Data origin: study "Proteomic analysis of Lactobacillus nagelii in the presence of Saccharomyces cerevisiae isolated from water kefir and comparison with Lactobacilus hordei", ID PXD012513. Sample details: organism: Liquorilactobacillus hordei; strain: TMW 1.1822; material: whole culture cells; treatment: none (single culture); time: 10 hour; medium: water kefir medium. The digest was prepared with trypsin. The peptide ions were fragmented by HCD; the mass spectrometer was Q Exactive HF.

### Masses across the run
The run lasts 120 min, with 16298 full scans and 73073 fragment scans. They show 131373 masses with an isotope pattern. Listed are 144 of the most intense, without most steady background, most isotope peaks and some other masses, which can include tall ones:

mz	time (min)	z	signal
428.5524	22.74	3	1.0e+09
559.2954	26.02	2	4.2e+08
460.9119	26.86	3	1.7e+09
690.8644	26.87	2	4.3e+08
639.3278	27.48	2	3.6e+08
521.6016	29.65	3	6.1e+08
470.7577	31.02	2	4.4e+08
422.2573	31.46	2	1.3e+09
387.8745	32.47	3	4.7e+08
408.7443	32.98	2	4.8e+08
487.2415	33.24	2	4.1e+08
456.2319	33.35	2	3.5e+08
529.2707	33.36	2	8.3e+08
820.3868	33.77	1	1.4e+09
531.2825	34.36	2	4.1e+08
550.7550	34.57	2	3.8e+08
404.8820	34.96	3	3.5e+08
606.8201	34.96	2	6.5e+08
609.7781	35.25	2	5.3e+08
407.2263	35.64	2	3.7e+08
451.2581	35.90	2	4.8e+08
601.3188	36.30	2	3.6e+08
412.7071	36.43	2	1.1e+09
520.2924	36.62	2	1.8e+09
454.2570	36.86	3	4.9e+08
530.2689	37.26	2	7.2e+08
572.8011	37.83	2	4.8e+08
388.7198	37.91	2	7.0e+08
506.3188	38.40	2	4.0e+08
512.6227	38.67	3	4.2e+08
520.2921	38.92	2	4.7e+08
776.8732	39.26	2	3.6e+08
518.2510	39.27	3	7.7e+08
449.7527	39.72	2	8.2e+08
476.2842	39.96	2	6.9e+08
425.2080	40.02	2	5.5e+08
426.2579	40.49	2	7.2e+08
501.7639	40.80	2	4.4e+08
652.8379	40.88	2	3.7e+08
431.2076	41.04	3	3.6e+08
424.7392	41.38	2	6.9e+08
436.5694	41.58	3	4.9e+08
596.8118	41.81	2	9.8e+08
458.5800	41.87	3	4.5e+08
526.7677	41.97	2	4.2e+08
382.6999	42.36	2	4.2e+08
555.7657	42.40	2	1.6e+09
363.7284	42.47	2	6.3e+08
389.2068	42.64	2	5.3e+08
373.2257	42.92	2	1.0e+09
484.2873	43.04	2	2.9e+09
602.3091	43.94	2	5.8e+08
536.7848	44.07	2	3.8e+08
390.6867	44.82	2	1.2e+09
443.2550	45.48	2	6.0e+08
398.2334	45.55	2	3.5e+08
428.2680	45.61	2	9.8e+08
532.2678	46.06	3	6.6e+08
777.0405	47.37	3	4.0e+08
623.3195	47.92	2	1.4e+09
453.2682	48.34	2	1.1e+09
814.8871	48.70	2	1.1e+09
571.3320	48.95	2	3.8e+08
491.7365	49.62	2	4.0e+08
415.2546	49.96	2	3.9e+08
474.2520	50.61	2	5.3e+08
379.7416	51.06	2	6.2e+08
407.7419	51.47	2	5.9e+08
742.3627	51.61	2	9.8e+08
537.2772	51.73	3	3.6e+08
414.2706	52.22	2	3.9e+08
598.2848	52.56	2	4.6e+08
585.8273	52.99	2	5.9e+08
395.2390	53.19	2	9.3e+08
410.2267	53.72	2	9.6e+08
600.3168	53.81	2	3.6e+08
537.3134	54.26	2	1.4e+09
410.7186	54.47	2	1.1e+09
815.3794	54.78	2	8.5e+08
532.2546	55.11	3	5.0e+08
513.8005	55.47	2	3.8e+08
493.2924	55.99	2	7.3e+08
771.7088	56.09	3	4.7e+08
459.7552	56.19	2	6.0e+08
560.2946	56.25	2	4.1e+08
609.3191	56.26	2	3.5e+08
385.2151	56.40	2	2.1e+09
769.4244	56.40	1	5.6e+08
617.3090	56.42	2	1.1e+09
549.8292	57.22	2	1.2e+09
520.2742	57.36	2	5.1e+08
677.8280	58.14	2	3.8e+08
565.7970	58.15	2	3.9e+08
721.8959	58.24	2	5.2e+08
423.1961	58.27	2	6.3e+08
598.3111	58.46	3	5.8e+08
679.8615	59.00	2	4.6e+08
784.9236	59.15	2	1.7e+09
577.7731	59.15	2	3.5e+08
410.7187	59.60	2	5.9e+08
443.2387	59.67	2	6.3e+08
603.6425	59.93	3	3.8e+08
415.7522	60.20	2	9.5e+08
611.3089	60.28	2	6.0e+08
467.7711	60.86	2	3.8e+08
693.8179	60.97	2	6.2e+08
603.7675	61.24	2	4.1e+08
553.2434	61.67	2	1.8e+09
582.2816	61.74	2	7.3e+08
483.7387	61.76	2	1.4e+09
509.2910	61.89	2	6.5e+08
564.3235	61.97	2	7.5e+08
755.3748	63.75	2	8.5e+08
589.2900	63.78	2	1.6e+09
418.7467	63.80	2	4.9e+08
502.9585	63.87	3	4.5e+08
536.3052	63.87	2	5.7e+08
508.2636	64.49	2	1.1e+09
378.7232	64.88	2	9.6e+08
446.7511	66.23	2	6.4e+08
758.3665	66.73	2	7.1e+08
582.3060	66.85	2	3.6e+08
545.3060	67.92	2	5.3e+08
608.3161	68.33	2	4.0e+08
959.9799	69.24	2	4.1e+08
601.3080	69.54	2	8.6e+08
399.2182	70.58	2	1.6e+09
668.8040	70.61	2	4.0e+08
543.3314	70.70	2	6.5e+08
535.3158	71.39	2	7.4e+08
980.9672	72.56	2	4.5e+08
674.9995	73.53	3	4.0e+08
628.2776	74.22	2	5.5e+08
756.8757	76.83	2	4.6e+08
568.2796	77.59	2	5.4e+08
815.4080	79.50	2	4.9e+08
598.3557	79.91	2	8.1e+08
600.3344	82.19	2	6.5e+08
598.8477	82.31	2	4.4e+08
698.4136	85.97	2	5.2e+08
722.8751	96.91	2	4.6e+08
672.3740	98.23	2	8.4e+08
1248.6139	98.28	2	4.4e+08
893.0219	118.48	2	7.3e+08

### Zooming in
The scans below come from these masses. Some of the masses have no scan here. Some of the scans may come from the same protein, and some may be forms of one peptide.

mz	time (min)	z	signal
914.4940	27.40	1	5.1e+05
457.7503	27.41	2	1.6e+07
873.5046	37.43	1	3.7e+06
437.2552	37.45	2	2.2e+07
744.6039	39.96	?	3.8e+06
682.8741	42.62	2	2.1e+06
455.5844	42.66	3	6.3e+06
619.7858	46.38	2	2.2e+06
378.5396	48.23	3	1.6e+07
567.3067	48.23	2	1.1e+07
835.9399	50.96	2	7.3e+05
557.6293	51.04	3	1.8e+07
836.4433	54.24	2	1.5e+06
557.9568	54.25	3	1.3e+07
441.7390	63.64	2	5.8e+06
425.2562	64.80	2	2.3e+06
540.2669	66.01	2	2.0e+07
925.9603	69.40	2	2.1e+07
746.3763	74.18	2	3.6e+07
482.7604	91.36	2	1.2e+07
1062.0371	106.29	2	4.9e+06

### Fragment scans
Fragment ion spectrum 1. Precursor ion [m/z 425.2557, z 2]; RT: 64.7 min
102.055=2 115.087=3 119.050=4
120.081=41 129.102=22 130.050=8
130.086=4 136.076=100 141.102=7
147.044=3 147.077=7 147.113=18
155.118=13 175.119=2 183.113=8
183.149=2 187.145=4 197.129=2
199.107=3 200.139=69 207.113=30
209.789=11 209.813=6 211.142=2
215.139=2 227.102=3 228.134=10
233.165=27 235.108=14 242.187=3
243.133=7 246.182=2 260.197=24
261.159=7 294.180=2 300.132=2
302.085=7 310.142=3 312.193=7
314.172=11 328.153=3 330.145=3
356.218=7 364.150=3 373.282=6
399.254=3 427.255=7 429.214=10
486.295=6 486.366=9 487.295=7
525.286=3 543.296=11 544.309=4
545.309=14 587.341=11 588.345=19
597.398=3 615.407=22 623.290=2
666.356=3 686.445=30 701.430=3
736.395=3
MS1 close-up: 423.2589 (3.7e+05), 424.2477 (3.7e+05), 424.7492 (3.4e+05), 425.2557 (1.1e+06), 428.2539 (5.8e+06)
Best candidate: YAELIIK
Probability: 0.99
Source protein: Aminopeptidase (BSQ49_02195, A0A3Q8CCB8, Liquorilactobacillus hordei)
Assigned peaks: 147.11 (y1); 260.20 (y2); 373.28 (y3); 486.37 (y4); 615.41 (y5); 686.45 (y6); 235.11 (b2); 364.15 (b3); 129.10 (y1-H2O); 130.09 (y1-NH3); 242.19 (y2-H2O); 597.40 (y5-H2O); 207.11 (a2); 314.17 (AEL internal); 356.22 (ELI internal); 427.26 (AELI internal); 102.06 (E immonium); 136.08 (Y immonium)

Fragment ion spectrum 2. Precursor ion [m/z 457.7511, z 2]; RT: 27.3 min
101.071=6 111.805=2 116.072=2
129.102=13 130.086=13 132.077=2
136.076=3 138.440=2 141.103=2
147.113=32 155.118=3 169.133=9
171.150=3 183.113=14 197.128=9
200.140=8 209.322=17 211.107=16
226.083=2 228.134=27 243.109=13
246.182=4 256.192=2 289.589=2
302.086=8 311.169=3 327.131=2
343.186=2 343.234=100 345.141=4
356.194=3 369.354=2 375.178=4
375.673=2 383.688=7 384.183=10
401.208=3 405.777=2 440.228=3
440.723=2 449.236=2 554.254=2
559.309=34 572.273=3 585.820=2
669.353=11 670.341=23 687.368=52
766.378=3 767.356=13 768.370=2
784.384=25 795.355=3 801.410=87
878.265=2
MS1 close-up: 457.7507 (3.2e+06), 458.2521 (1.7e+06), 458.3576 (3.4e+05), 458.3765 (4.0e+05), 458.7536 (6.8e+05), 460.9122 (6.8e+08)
Best candidate: INQTDPVK
Probability: 0.99
Source protein: Aminopeptidase (BSQ49_02195, A0A3Q8CCB8, Liquorilactobacillus hordei)
Assigned peaks: 147.11 (y1); 246.18 (y2); 343.23 (y3); 559.31 (y5); 687.37 (y6); 801.41 (y7); 401.21 (y7 2+); 228.13 (b2); 356.19 (b3); 572.27 (b5); 129.10 (y1-H2O); 130.09 (y1-NH3); 669.35 (y6-H2O); 670.34 (y6-NH3); 784.38 (y7-NH3); 211.11 (b2-NH3); 554.25 (b5-H2O); 200.14 (a2); 449.24 (precursor-NH3 2+); 169.13 (PV-CO internal); 197.13 (PV internal); 243.11 (NQ internal); 327.13 (QTD-H2O internal); 345.14 (QTD internal); 101.07 (Q immonium)

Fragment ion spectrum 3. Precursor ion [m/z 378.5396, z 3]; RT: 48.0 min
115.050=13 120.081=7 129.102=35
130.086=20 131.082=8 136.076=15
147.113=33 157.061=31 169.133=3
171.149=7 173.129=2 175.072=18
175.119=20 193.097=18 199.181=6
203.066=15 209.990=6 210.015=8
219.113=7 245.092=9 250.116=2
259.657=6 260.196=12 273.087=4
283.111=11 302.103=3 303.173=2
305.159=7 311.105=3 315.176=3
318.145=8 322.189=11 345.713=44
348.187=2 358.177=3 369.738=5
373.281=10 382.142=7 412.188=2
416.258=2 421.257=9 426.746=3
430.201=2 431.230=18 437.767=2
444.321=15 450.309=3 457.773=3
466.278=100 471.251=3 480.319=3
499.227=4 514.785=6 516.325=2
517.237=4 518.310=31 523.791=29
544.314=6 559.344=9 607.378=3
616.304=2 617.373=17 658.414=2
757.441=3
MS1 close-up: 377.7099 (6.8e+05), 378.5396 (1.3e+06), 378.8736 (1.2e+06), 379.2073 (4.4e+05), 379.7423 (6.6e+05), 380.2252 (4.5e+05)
Best candidate: SDGTRVPVFR
Probability: 0.99
Source protein: Aminopeptidase (BSQ49_02195, A0A3Q8CCB8, Liquorilactobacillus hordei)
Assigned peaks: 175.12 (y1); 322.19 (y2); 421.26 (y3); 518.31 (y4); 259.66 (y4 2+); 617.37 (y5); 437.77 (y7 2+); 466.28 (y8 2+); 523.79 (y9 2+); 203.07 (b2); 517.24 (b5); 616.30 (b6); 305.16 (y2-NH3); 514.79 (y9-H2O 2+); 499.23 (b5-H2O); 250.12 (b5-H2O 2+); 471.25 (b9-H2O 2+); 175.07 (a2); 315.18 (GTR internal); 430.20 (DGTR internal); 120.08 (F immonium)

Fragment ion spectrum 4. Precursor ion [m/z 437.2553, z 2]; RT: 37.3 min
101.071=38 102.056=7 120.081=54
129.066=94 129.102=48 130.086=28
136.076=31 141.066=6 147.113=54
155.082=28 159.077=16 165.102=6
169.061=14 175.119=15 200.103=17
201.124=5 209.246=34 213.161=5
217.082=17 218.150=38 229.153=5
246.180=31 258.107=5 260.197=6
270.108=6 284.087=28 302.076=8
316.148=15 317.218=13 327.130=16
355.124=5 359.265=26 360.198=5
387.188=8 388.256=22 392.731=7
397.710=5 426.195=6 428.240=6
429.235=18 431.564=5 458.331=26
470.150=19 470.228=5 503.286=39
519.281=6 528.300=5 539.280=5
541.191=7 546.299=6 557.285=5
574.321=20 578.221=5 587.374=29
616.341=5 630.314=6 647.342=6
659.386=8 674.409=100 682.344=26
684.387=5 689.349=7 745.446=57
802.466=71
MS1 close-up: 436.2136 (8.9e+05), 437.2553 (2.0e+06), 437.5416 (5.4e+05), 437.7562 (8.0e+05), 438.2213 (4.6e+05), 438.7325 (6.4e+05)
Best candidate: AGASEVIVK
Probability: 0.99
Source protein: Aminopeptidase (BSQ49_02195, A0A3Q8CCB8, Liquorilactobacillus hordei)
Assigned peaks: 147.11 (y1); 246.18 (y2); 359.27 (y3); 458.33 (y4); 587.37 (y5); 674.41 (y6); 745.45 (y7); 802.47 (y8); 129.07 (b2); 200.10 (b3); 129.10 (y1-H2O); 130.09 (y1-NH3); 229.15 (y2-NH3); 392.73 (y8-H2O 2+); 101.07 (a2); 141.07 (AS-H2O internal); 159.08 (AS internal); 213.16 (VI internal); 217.08 (SE internal); 316.15 (SEV internal); 387.19 (ASEV internal); 429.24 (SEVI internal); 102.06 (E immonium)

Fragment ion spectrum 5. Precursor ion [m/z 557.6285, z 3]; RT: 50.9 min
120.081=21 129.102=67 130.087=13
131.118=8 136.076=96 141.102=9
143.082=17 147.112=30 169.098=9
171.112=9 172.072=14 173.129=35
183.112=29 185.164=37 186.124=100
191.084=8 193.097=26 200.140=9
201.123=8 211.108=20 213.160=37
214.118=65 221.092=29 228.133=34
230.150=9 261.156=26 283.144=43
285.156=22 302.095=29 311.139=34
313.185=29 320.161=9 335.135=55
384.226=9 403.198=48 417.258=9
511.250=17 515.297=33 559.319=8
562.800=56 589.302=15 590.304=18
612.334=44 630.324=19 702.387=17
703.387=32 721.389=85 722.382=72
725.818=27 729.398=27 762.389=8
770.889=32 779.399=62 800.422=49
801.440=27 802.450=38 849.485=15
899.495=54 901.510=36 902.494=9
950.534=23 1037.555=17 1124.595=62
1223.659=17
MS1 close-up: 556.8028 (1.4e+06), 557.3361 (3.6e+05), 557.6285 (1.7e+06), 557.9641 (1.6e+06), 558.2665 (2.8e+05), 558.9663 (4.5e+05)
Best candidate: INGYVSSTKPLSYGGK
Probability: 0.99
Source protein: Aminopeptidase (BSQ49_02195, A0A3Q8CCB8, Liquorilactobacillus hordei)
Assigned peaks: 147.11 (y1); 261.16 (y3); 511.25 (y5); 721.39 (y7); 849.49 (y8); 950.53 (y9); 1037.56 (y10); 1124.60 (y11); 562.80 (y11 2+); 1223.66 (y12); 612.33 (y12 2+); 722.38 (y14 2+); 779.40 (y15 2+); 228.13 (b2); 285.16 (b3); 129.10 (y1-H2O); 130.09 (y1-NH3); 186.12 (y2-H2O); 703.39 (y7-H2O); 770.89 (y15-NH3 2+); 211.11 (b2-NH3); 200.14 (a2); 320.16 (GYV internal); 335.14 (NGY internal); 136.08 (Y immonium)

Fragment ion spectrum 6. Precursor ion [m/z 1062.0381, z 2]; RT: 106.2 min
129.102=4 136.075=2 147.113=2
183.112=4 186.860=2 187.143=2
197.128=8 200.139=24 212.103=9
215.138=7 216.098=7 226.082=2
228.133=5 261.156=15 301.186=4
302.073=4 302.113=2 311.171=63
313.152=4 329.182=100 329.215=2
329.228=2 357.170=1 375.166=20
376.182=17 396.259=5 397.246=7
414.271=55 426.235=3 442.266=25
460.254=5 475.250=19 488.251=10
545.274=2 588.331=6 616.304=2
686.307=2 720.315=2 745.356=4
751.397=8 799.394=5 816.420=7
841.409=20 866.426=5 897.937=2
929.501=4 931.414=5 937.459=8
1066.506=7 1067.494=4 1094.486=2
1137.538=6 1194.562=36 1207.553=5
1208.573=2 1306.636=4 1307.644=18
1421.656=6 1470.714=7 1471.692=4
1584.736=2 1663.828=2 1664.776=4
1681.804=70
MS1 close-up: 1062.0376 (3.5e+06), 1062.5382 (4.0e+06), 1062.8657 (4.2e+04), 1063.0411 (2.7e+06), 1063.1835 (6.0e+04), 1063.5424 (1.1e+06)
Best candidate: LTNIPNYLGAEADYIVDNK
Probability: 0.99
Source protein: Aminopeptidase (BSQ49_02195, A0A3Q8CCB8, Liquorilactobacillus hordei)
Assigned peaks: 147.11 (y1); 261.16 (y2); 376.18 (y3); 475.25 (y4); 588.33 (y5); 751.40 (y6); 866.43 (y7); 937.46 (y8); 1066.51 (y9); 1137.54 (y10); 1194.56 (y11); 1307.64 (y12); 1470.71 (y13); 1584.74 (y14); 1681.80 (y15); 841.41 (y15 2+); 897.94 (y16 2+); 215.14 (b2); 329.18 (b3); 442.27 (b4); 816.42 (b7); 929.50 (b8); 129.10 (y1-H2O); 1664.78 (y15-NH3); 197.13 (b2-H2O); 311.17 (b3-H2O); 799.39 (b7-NH3); 187.14 (a2); 301.19 (a3); 414.27 (a4); 200.14 (NI-CO internal); 212.10 (PN internal); 216.10 (TN internal); 228.13 (NI internal); 375.17 (PNY internal); 426.24 (TNIP internal); 488.25 (IPNY internal); 545.27 (PNYLG internal); 616.30 (PNYLGA internal); 136.08 (Y immonium)

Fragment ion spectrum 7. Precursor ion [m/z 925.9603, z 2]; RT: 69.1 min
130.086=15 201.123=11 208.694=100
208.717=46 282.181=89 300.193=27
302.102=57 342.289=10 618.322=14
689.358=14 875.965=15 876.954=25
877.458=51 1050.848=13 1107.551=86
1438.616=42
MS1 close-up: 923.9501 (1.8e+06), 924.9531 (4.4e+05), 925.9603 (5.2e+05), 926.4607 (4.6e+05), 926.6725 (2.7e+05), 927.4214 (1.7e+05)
Best candidate: ISVISEDPSAYAGVNSNK
Probability: 0.90
Source protein: Aminopeptidase (BSQ49_02195, A0A3Q8CCB8, Liquorilactobacillus hordei)
Assigned peaks: 618.32 (y6); 689.36 (y7); 1107.55 (y11); 201.12 (b2); 300.19 (b3); 130.09 (y1-NH3); 282.18 (b3-H2O)

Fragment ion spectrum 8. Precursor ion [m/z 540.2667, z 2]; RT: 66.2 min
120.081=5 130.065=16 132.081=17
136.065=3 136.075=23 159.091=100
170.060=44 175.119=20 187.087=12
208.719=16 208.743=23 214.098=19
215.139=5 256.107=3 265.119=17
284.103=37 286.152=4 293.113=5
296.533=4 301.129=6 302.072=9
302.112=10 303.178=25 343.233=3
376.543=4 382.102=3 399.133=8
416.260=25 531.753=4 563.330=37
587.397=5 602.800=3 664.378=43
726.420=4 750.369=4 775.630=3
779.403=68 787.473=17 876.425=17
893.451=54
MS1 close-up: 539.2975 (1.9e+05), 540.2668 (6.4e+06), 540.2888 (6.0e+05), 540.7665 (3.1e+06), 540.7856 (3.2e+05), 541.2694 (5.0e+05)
Best candidate: WNDTFIQR
Probability: 0.99
Source protein: Aminopeptidase (BSQ49_02195, A0A3Q8CCB8, Liquorilactobacillus hordei)
Assigned peaks: 175.12 (y1); 303.18 (y2); 416.26 (y3); 563.33 (y4); 664.38 (y5); 779.40 (y6); 893.45 (y7); 301.13 (b2); 286.15 (y2-NH3); 876.43 (y7-NH3); 284.10 (b2-NH3); 399.13 (b3-NH3); 531.75 (precursor-NH3 2+); 120.08 (F immonium); 159.09 (W immonium)

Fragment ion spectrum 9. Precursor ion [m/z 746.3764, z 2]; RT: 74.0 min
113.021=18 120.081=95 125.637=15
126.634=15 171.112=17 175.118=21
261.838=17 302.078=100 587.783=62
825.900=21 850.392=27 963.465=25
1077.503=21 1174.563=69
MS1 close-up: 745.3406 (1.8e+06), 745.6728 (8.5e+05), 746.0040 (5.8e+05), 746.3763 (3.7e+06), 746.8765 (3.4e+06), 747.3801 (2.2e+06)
Best candidate: AVFPNLSDTAATER
Probability: 0.90
Source protein: Aminopeptidase (BSQ49_02195, A0A3Q8CCB8, Liquorilactobacillus hordei)
Assigned peaks: 175.12 (y1); 850.39 (y8); 963.47 (y9); 1077.50 (y10); 1174.56 (y11); 587.78 (y11 2+); 171.11 (b2); 120.08 (F immonium)

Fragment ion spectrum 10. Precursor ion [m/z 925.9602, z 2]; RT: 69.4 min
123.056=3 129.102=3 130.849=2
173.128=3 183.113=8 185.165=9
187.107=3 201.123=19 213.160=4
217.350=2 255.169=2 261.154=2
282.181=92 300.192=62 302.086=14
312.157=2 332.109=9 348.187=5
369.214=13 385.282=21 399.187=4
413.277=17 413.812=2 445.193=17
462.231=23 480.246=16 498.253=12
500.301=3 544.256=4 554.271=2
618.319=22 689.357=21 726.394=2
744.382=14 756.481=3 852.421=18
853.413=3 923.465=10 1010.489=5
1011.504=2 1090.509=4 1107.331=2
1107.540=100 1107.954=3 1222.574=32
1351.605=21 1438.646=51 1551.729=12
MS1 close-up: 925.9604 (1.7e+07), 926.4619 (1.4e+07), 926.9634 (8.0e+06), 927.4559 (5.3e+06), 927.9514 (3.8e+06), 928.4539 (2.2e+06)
Same precursor as scan 7 and at about the same time. The peaks in common include scan 7's b2, b3, y6, y7 and y11.
Best candidate: ISVISEDPSAYAGVNSNK
Probability: 0.99
Source protein: Aminopeptidase (BSQ49_02195, A0A3Q8CCB8, Liquorilactobacillus hordei)
Assigned peaks: 261.15 (y2); 348.19 (y3); 462.23 (y4); 618.32 (y6); 689.36 (y7); 852.42 (y8); 923.47 (y9); 1010.49 (y10); 1107.54 (y11); 554.27 (y11 2+); 1222.57 (y12); 1351.61 (y13); 1438.65 (y14); 1551.73 (y15); 201.12 (b2); 300.19 (b3); 413.28 (b4); 500.30 (b5); 744.38 (b7); 129.10 (y1-H2O); 1090.51 (y11-NH3); 183.11 (b2-H2O); 282.18 (b3-H2O); 173.13 (a2); 385.28 (a4); 185.17 (VI-CO internal); 187.11 (SV internal); 213.16 (VI internal); 332.11 (SED internal); 445.19 (ISED internal)

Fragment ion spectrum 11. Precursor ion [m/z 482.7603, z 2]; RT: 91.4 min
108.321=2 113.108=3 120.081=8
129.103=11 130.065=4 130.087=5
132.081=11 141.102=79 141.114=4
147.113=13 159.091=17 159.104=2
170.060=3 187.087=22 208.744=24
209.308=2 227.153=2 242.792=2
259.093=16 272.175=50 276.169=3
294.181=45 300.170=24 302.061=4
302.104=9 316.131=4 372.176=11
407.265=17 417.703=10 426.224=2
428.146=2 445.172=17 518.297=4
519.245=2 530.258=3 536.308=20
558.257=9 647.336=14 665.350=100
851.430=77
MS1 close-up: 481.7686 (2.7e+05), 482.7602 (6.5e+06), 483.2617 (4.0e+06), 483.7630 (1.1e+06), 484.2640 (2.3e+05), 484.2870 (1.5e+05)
Best candidate: LWEEIFK
Probability: 0.99
Source protein: Aminopeptidase (BSQ49_02195, A0A3Q8CCB8, Liquorilactobacillus hordei)
Assigned peaks: 147.11 (y1); 294.18 (y2); 407.27 (y3); 536.31 (y4); 665.35 (y5); 851.43 (y6); 300.17 (b2); 558.26 (b4); 129.10 (y1-H2O); 130.09 (y1-NH3); 276.17 (y2-H2O); 518.30 (y4-H2O); 647.34 (y5-H2O); 417.70 (y6-NH3 2+); 272.18 (a2); 530.26 (a4); 259.09 (EE internal); 316.13 (WE internal); 372.18 (EEI internal); 445.17 (WEE internal); 519.25 (EEIF internal); 120.08 (F immonium); 159.09 (W immonium)

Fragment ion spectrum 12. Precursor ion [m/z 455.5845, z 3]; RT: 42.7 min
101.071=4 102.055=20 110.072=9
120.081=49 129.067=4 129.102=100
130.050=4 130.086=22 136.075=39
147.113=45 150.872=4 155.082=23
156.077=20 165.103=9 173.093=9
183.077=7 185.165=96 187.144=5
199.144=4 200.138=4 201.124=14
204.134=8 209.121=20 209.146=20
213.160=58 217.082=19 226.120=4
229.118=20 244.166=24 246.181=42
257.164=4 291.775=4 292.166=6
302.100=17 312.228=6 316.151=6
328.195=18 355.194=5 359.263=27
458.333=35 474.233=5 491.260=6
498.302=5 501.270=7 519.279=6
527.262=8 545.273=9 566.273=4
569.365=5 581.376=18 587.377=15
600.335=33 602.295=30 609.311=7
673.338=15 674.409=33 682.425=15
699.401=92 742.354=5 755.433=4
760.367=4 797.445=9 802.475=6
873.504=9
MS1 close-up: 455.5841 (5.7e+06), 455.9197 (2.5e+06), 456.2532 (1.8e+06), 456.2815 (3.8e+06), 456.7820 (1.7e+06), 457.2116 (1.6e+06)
Compared with scan 4, the neutral mass is about 491.24 Da heavier. Recurring here: that scan's y1, y2, y3, y4, y5, y6 and y8.
Best candidate: EAYKAGASEVIVK
Probability: 0.99
Source protein: Aminopeptidase (BSQ49_02195, A0A3Q8CCB8, Liquorilactobacillus hordei)
Assigned peaks: 147.11 (y1); 246.18 (y2); 359.26 (y3); 458.33 (y4); 587.38 (y5); 674.41 (y6); 802.48 (y8); 873.50 (y9); 129.10 (y1-H2O); 130.09 (y1-NH3); 569.37 (y5-H2O); 183.08 (b2-H2O); 474.23 (b4-H2O); 545.27 (b5-H2O); 602.30 (b6-H2O); 760.37 (b8-H2O); 102.06 (a1); 173.09 (a2); 312.23 (VIV internal); 316.15 (SEV internal); 328.20 (KAGA internal); 136.08 (Y immonium)

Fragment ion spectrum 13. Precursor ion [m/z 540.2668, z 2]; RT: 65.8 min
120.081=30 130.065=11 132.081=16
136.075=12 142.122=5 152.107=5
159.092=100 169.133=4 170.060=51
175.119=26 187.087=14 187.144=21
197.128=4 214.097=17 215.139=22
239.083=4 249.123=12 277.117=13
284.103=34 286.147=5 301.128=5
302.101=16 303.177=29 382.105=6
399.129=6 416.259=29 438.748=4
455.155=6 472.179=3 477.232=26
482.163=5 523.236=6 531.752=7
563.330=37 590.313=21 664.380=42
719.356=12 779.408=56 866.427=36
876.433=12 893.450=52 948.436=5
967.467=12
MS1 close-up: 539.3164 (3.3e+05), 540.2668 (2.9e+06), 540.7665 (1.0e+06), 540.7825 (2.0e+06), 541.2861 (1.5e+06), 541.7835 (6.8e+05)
Same precursor as scan 8 and at about the same time. The peaks in common include scan 8's b2, y1, y2, y3, y4, y5, y6 and y7.
Best candidate: WNDTFIQR
Probability: 0.99
Source protein: Aminopeptidase (BSQ49_02195, A0A3Q8CCB8, Liquorilactobacillus hordei)
Assigned peaks: 175.12 (y1); 303.18 (y2); 416.26 (y3); 563.33 (y4); 664.38 (y5); 779.41 (y6); 893.45 (y7); 301.13 (b2); 286.15 (y2-NH3); 876.43 (y7-NH3); 284.10 (b2-NH3); 399.13 (b3-NH3); 531.75 (precursor-NH3 2+); 249.12 (TF internal); 120.08 (F immonium); 159.09 (W immonium)
Probably co-isolated: LTFEISQDK/2 at m/z 540.78, with 215.14 (b2); 477.23 (y4); 590.31 (y5); 719.36 (y6); 866.43 (y7); 967.47 (y8)

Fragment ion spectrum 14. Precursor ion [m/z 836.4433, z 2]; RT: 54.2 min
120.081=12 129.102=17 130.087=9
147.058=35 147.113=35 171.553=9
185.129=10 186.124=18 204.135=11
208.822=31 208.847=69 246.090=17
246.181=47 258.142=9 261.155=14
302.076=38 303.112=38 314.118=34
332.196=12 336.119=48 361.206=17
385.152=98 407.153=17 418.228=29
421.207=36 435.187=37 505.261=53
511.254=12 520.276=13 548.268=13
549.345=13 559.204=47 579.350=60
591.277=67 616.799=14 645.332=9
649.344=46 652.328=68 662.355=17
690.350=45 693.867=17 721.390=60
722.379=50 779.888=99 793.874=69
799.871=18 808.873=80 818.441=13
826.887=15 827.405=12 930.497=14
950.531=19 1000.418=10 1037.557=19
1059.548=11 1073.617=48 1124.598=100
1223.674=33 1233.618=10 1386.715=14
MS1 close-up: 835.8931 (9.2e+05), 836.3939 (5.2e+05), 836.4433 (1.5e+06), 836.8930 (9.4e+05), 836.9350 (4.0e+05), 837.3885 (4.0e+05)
Relative to scan 5, the neutral mass is about 1.01 Da heavier. Recurring here: that scan's y3, y5, y7, y9, y10, y11, y12 and y14 2+. Moved by the same mass, divided by the ion's charge: scan 5's y15 2+ to 779.89.
Best candidate: IN(deam)GYVSSTKPLSYGGK
Probability: 0.70
Competing matches: INGYVSSTKPLSYGGK with an M+1 precursor (confidence 0.15)
The extra dalton could be deamidation or an isotope peak.
Source protein: Aminopeptidase (BSQ49_02195, A0A3Q8CCB8, Liquorilactobacillus hordei)
Assigned peaks (first sequence): 147.11 (y1); 204.14 (y2); 261.16 (y3); 511.25 (y5); 721.39 (y7); 950.53 (y9); 1037.56 (y10); 1124.60 (y11); 1223.67 (y12); 1386.72 (y13); 693.87 (y13 2+); 722.38 (y14 2+); 779.89 (y15 2+); 548.27 (b5); 129.10 (y1-H2O); 130.09 (y1-NH3); 186.12 (y2-H2O); 258.14 (a3); 520.28 (a5); 336.12 (N(deam)GY internal); 421.21 (LSYG internal); 435.19 (N(deam)GYV internal)

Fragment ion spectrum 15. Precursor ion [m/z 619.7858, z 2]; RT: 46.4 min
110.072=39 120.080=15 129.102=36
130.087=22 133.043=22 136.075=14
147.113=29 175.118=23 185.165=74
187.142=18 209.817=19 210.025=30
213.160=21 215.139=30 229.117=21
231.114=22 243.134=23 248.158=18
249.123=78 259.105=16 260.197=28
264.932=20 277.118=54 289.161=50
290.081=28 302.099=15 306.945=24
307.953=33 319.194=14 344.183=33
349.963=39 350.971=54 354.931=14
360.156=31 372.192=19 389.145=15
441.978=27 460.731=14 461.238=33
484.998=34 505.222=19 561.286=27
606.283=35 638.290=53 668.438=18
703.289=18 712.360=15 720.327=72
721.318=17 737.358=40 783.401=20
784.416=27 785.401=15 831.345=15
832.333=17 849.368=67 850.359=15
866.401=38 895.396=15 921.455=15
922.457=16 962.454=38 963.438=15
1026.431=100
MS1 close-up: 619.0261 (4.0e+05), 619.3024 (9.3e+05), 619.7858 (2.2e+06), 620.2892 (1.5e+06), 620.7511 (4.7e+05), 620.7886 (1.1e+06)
Best candidate: EFLENTTDNR
Probability: 0.99
Source protein: Aminopeptidase (BSQ49_02195, A0A3Q8CCB8, Liquorilactobacillus hordei)
Assigned peaks: 175.12 (y1); 289.16 (y2); 606.28 (y5); 720.33 (y6); 849.37 (y7); 962.45 (y8); 277.12 (b2); 259.11 (b2-H2O); 372.19 (b3-H2O); 249.12 (a2); 120.08 (F immonium)
Probably co-isolated: VIC(cam)EVYNADR/2 at m/z 619.79, with 213.16 (b2); 638.29 (y5); 737.36 (y6); 866.40 (y7); 1026.43 (y8)

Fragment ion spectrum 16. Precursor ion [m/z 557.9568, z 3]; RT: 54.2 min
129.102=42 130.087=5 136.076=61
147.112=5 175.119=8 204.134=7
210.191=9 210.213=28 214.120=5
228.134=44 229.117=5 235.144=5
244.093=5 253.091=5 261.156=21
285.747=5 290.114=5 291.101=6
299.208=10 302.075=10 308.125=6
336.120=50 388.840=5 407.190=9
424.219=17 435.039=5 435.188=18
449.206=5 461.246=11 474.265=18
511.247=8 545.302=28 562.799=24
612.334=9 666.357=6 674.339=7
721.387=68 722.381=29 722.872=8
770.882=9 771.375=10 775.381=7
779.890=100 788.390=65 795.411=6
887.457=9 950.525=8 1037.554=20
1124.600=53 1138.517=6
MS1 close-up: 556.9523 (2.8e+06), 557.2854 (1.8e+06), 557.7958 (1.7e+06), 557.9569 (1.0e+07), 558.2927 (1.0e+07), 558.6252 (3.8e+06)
Compared with scan 5, this peptide measures about 0.98 Da heavier. Shared peaks include that scan's y5, y7, y9, y10, y11, y11 2+, y12 2+ and y14 2+. Shifted by that mass, divided by the ion's charge: scan 5's b2 to 229.12, y15 2+ to 779.89.
Best candidate: IN(deam)GYVSSTKPLSYGGK
Probability: 0.95
Source protein: Aminopeptidase (BSQ49_02195, A0A3Q8CCB8, Liquorilactobacillus hordei)
Assigned peaks: 147.11 (y1); 204.13 (y2); 261.16 (y3); 424.22 (y4); 511.25 (y5); 721.39 (y7); 950.53 (y9); 1037.55 (y10); 1124.60 (y11); 562.80 (y11 2+); 612.33 (y12 2+); 722.38 (y14 2+); 779.89 (y15 2+); 229.12 (b2); 449.21 (b4); 129.10 (y1-H2O); 130.09 (y1-NH3); 407.19 (y4-NH3); 770.88 (y15-H2O 2+); 771.38 (y15-NH3 2+); 290.11 (SYG-H2O internal); 308.13 (SYG internal); 336.12 (N(deam)GY internal); 435.19 (N(deam)GYV internal); 136.08 (Y immonium)

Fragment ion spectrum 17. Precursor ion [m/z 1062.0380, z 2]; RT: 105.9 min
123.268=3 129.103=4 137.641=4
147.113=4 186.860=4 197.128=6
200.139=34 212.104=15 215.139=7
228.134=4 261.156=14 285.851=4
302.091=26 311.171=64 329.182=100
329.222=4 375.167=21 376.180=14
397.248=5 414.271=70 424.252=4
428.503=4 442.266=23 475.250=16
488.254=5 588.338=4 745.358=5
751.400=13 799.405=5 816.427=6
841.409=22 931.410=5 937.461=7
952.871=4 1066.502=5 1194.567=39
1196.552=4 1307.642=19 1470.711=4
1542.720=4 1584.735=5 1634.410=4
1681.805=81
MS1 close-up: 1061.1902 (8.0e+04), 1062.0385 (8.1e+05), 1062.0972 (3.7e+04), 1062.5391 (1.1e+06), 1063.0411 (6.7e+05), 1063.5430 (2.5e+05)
The same precursor as scan 6 and at about the same time. Shared peaks include that scan's y8, y9, y11, y12, y13, y14, y15 and y15 2+.
Best candidate: LTNIPNYLGAEADYIVDNK
Probability: 0.99
Source protein: Aminopeptidase (BSQ49_02195, A0A3Q8CCB8, Liquorilactobacillus hordei)
Assigned peaks: 147.11 (y1); 261.16 (y2); 376.18 (y3); 475.25 (y4); 588.34 (y5); 751.40 (y6); 937.46 (y8); 1066.50 (y9); 1194.57 (y11); 1307.64 (y12); 1470.71 (y13); 1584.74 (y14); 1681.81 (y15); 841.41 (y15 2+); 215.14 (b2); 329.18 (b3); 442.27 (b4); 816.43 (b7); 129.10 (y1-H2O); 197.13 (b2-H2O); 311.17 (b3-H2O); 424.25 (b4-H2O); 799.41 (b7-NH3); 414.27 (a4); 200.14 (NI-CO internal); 212.10 (PN internal); 228.13 (NI internal); 375.17 (PNY internal); 488.25 (IPNY internal)

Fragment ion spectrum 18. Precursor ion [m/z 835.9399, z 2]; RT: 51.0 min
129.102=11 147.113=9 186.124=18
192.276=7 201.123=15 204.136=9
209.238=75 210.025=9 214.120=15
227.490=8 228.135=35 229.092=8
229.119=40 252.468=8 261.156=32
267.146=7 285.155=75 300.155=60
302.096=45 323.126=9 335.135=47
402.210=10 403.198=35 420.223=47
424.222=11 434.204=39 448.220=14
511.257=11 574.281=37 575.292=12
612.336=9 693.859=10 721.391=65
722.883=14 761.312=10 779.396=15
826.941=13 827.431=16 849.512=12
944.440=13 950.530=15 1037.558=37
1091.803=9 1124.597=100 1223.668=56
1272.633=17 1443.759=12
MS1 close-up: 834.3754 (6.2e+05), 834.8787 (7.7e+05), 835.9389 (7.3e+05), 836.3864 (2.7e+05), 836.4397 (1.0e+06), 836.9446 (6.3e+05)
Same neutral mass as scan 5, at another charge and at about the same time. Recurring here: scan 5's y5, y7, y9, y10, y11, y12, y12 2+ and y15 2+.
Best candidate: INGYVSSTKPLSYGGK
Probability: 0.99
Source protein: Aminopeptidase (BSQ49_02195, A0A3Q8CCB8, Liquorilactobacillus hordei)
Assigned peaks: 147.11 (y1); 204.14 (y2); 261.16 (y3); 424.22 (y4); 511.26 (y5); 721.39 (y7); 950.53 (y9); 1037.56 (y10); 1124.60 (y11); 1223.67 (y12); 612.34 (y12 2+); 693.86 (y13 2+); 1443.76 (y14); 779.40 (y15 2+); 228.14 (b2); 285.16 (b3); 448.22 (b4); 129.10 (y1-H2O); 186.12 (y2-H2O); 267.15 (b3-H2O); 420.22 (a4); 826.94 (precursor-H2O 2+); 827.43 (precursor-NH3 2+); 201.12 (LS internal); 335.14 (NGY internal); 434.20 (NGYV internal)

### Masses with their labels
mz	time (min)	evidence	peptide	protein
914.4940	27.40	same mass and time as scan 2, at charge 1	INQTDPVK	Aminopeptidase (A0A3Q8CCB8)
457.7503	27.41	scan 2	INQTDPVK	Aminopeptidase (A0A3Q8CCB8)
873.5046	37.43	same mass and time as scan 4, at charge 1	AGASEVIVK	Aminopeptidase (A0A3Q8CCB8)
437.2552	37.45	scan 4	AGASEVIVK	Aminopeptidase (A0A3Q8CCB8)
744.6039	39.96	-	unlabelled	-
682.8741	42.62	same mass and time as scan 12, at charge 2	EAYKAGASEVIVK	Aminopeptidase (A0A3Q8CCB8)
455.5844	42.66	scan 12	EAYKAGASEVIVK	Aminopeptidase (A0A3Q8CCB8)
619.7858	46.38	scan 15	EFLENTTDNR	Aminopeptidase (A0A3Q8CCB8)
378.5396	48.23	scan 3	SDGTRVPVFR	Aminopeptidase (A0A3Q8CCB8)
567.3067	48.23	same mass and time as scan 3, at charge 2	SDGTRVPVFR	Aminopeptidase (A0A3Q8CCB8)
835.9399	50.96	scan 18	INGYVSSTKPLSYGGK	Aminopeptidase (A0A3Q8CCB8)
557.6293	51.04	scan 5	INGYVSSTKPLSYGGK	Aminopeptidase (A0A3Q8CCB8)
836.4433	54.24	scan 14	IN(deam)GYVSSTKPLSYGGK (uncertain)	Aminopeptidase (A0A3Q8CCB8)
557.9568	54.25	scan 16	IN(deam)GYVSSTKPLSYGGK	Aminopeptidase (A0A3Q8CCB8)
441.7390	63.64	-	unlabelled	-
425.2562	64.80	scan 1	YAELIIK	Aminopeptidase (A0A3Q8CCB8)
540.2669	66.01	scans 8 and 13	WNDTFIQR	Aminopeptidase (A0A3Q8CCB8)
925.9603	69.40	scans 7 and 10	ISVISEDPSAYAGVNSNK	Aminopeptidase (A0A3Q8CCB8)
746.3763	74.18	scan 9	AVFPNLSDTAATER	Aminopeptidase (A0A3Q8CCB8)
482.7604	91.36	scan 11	LWEEIFK	Aminopeptidase (A0A3Q8CCB8)
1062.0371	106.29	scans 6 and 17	LTNIPNYLGAEADYIVDNK	Aminopeptidase (A0A3Q8CCB8)

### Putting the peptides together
- Scans 1, 2, 3, 4, 5, 6, 7, 8, 9, 10, 11, 12, 13, 14, 15, 16, 17 and 18: 12 peptides of Aminopeptidase (BSQ49_02195, A0A3Q8CCB8, Liquorilactobacillus hordei). These scans cover residues 13-19, 48-97, 101-118, 157-177, 181-188, 262-277 and 397-406 of its 412 residues.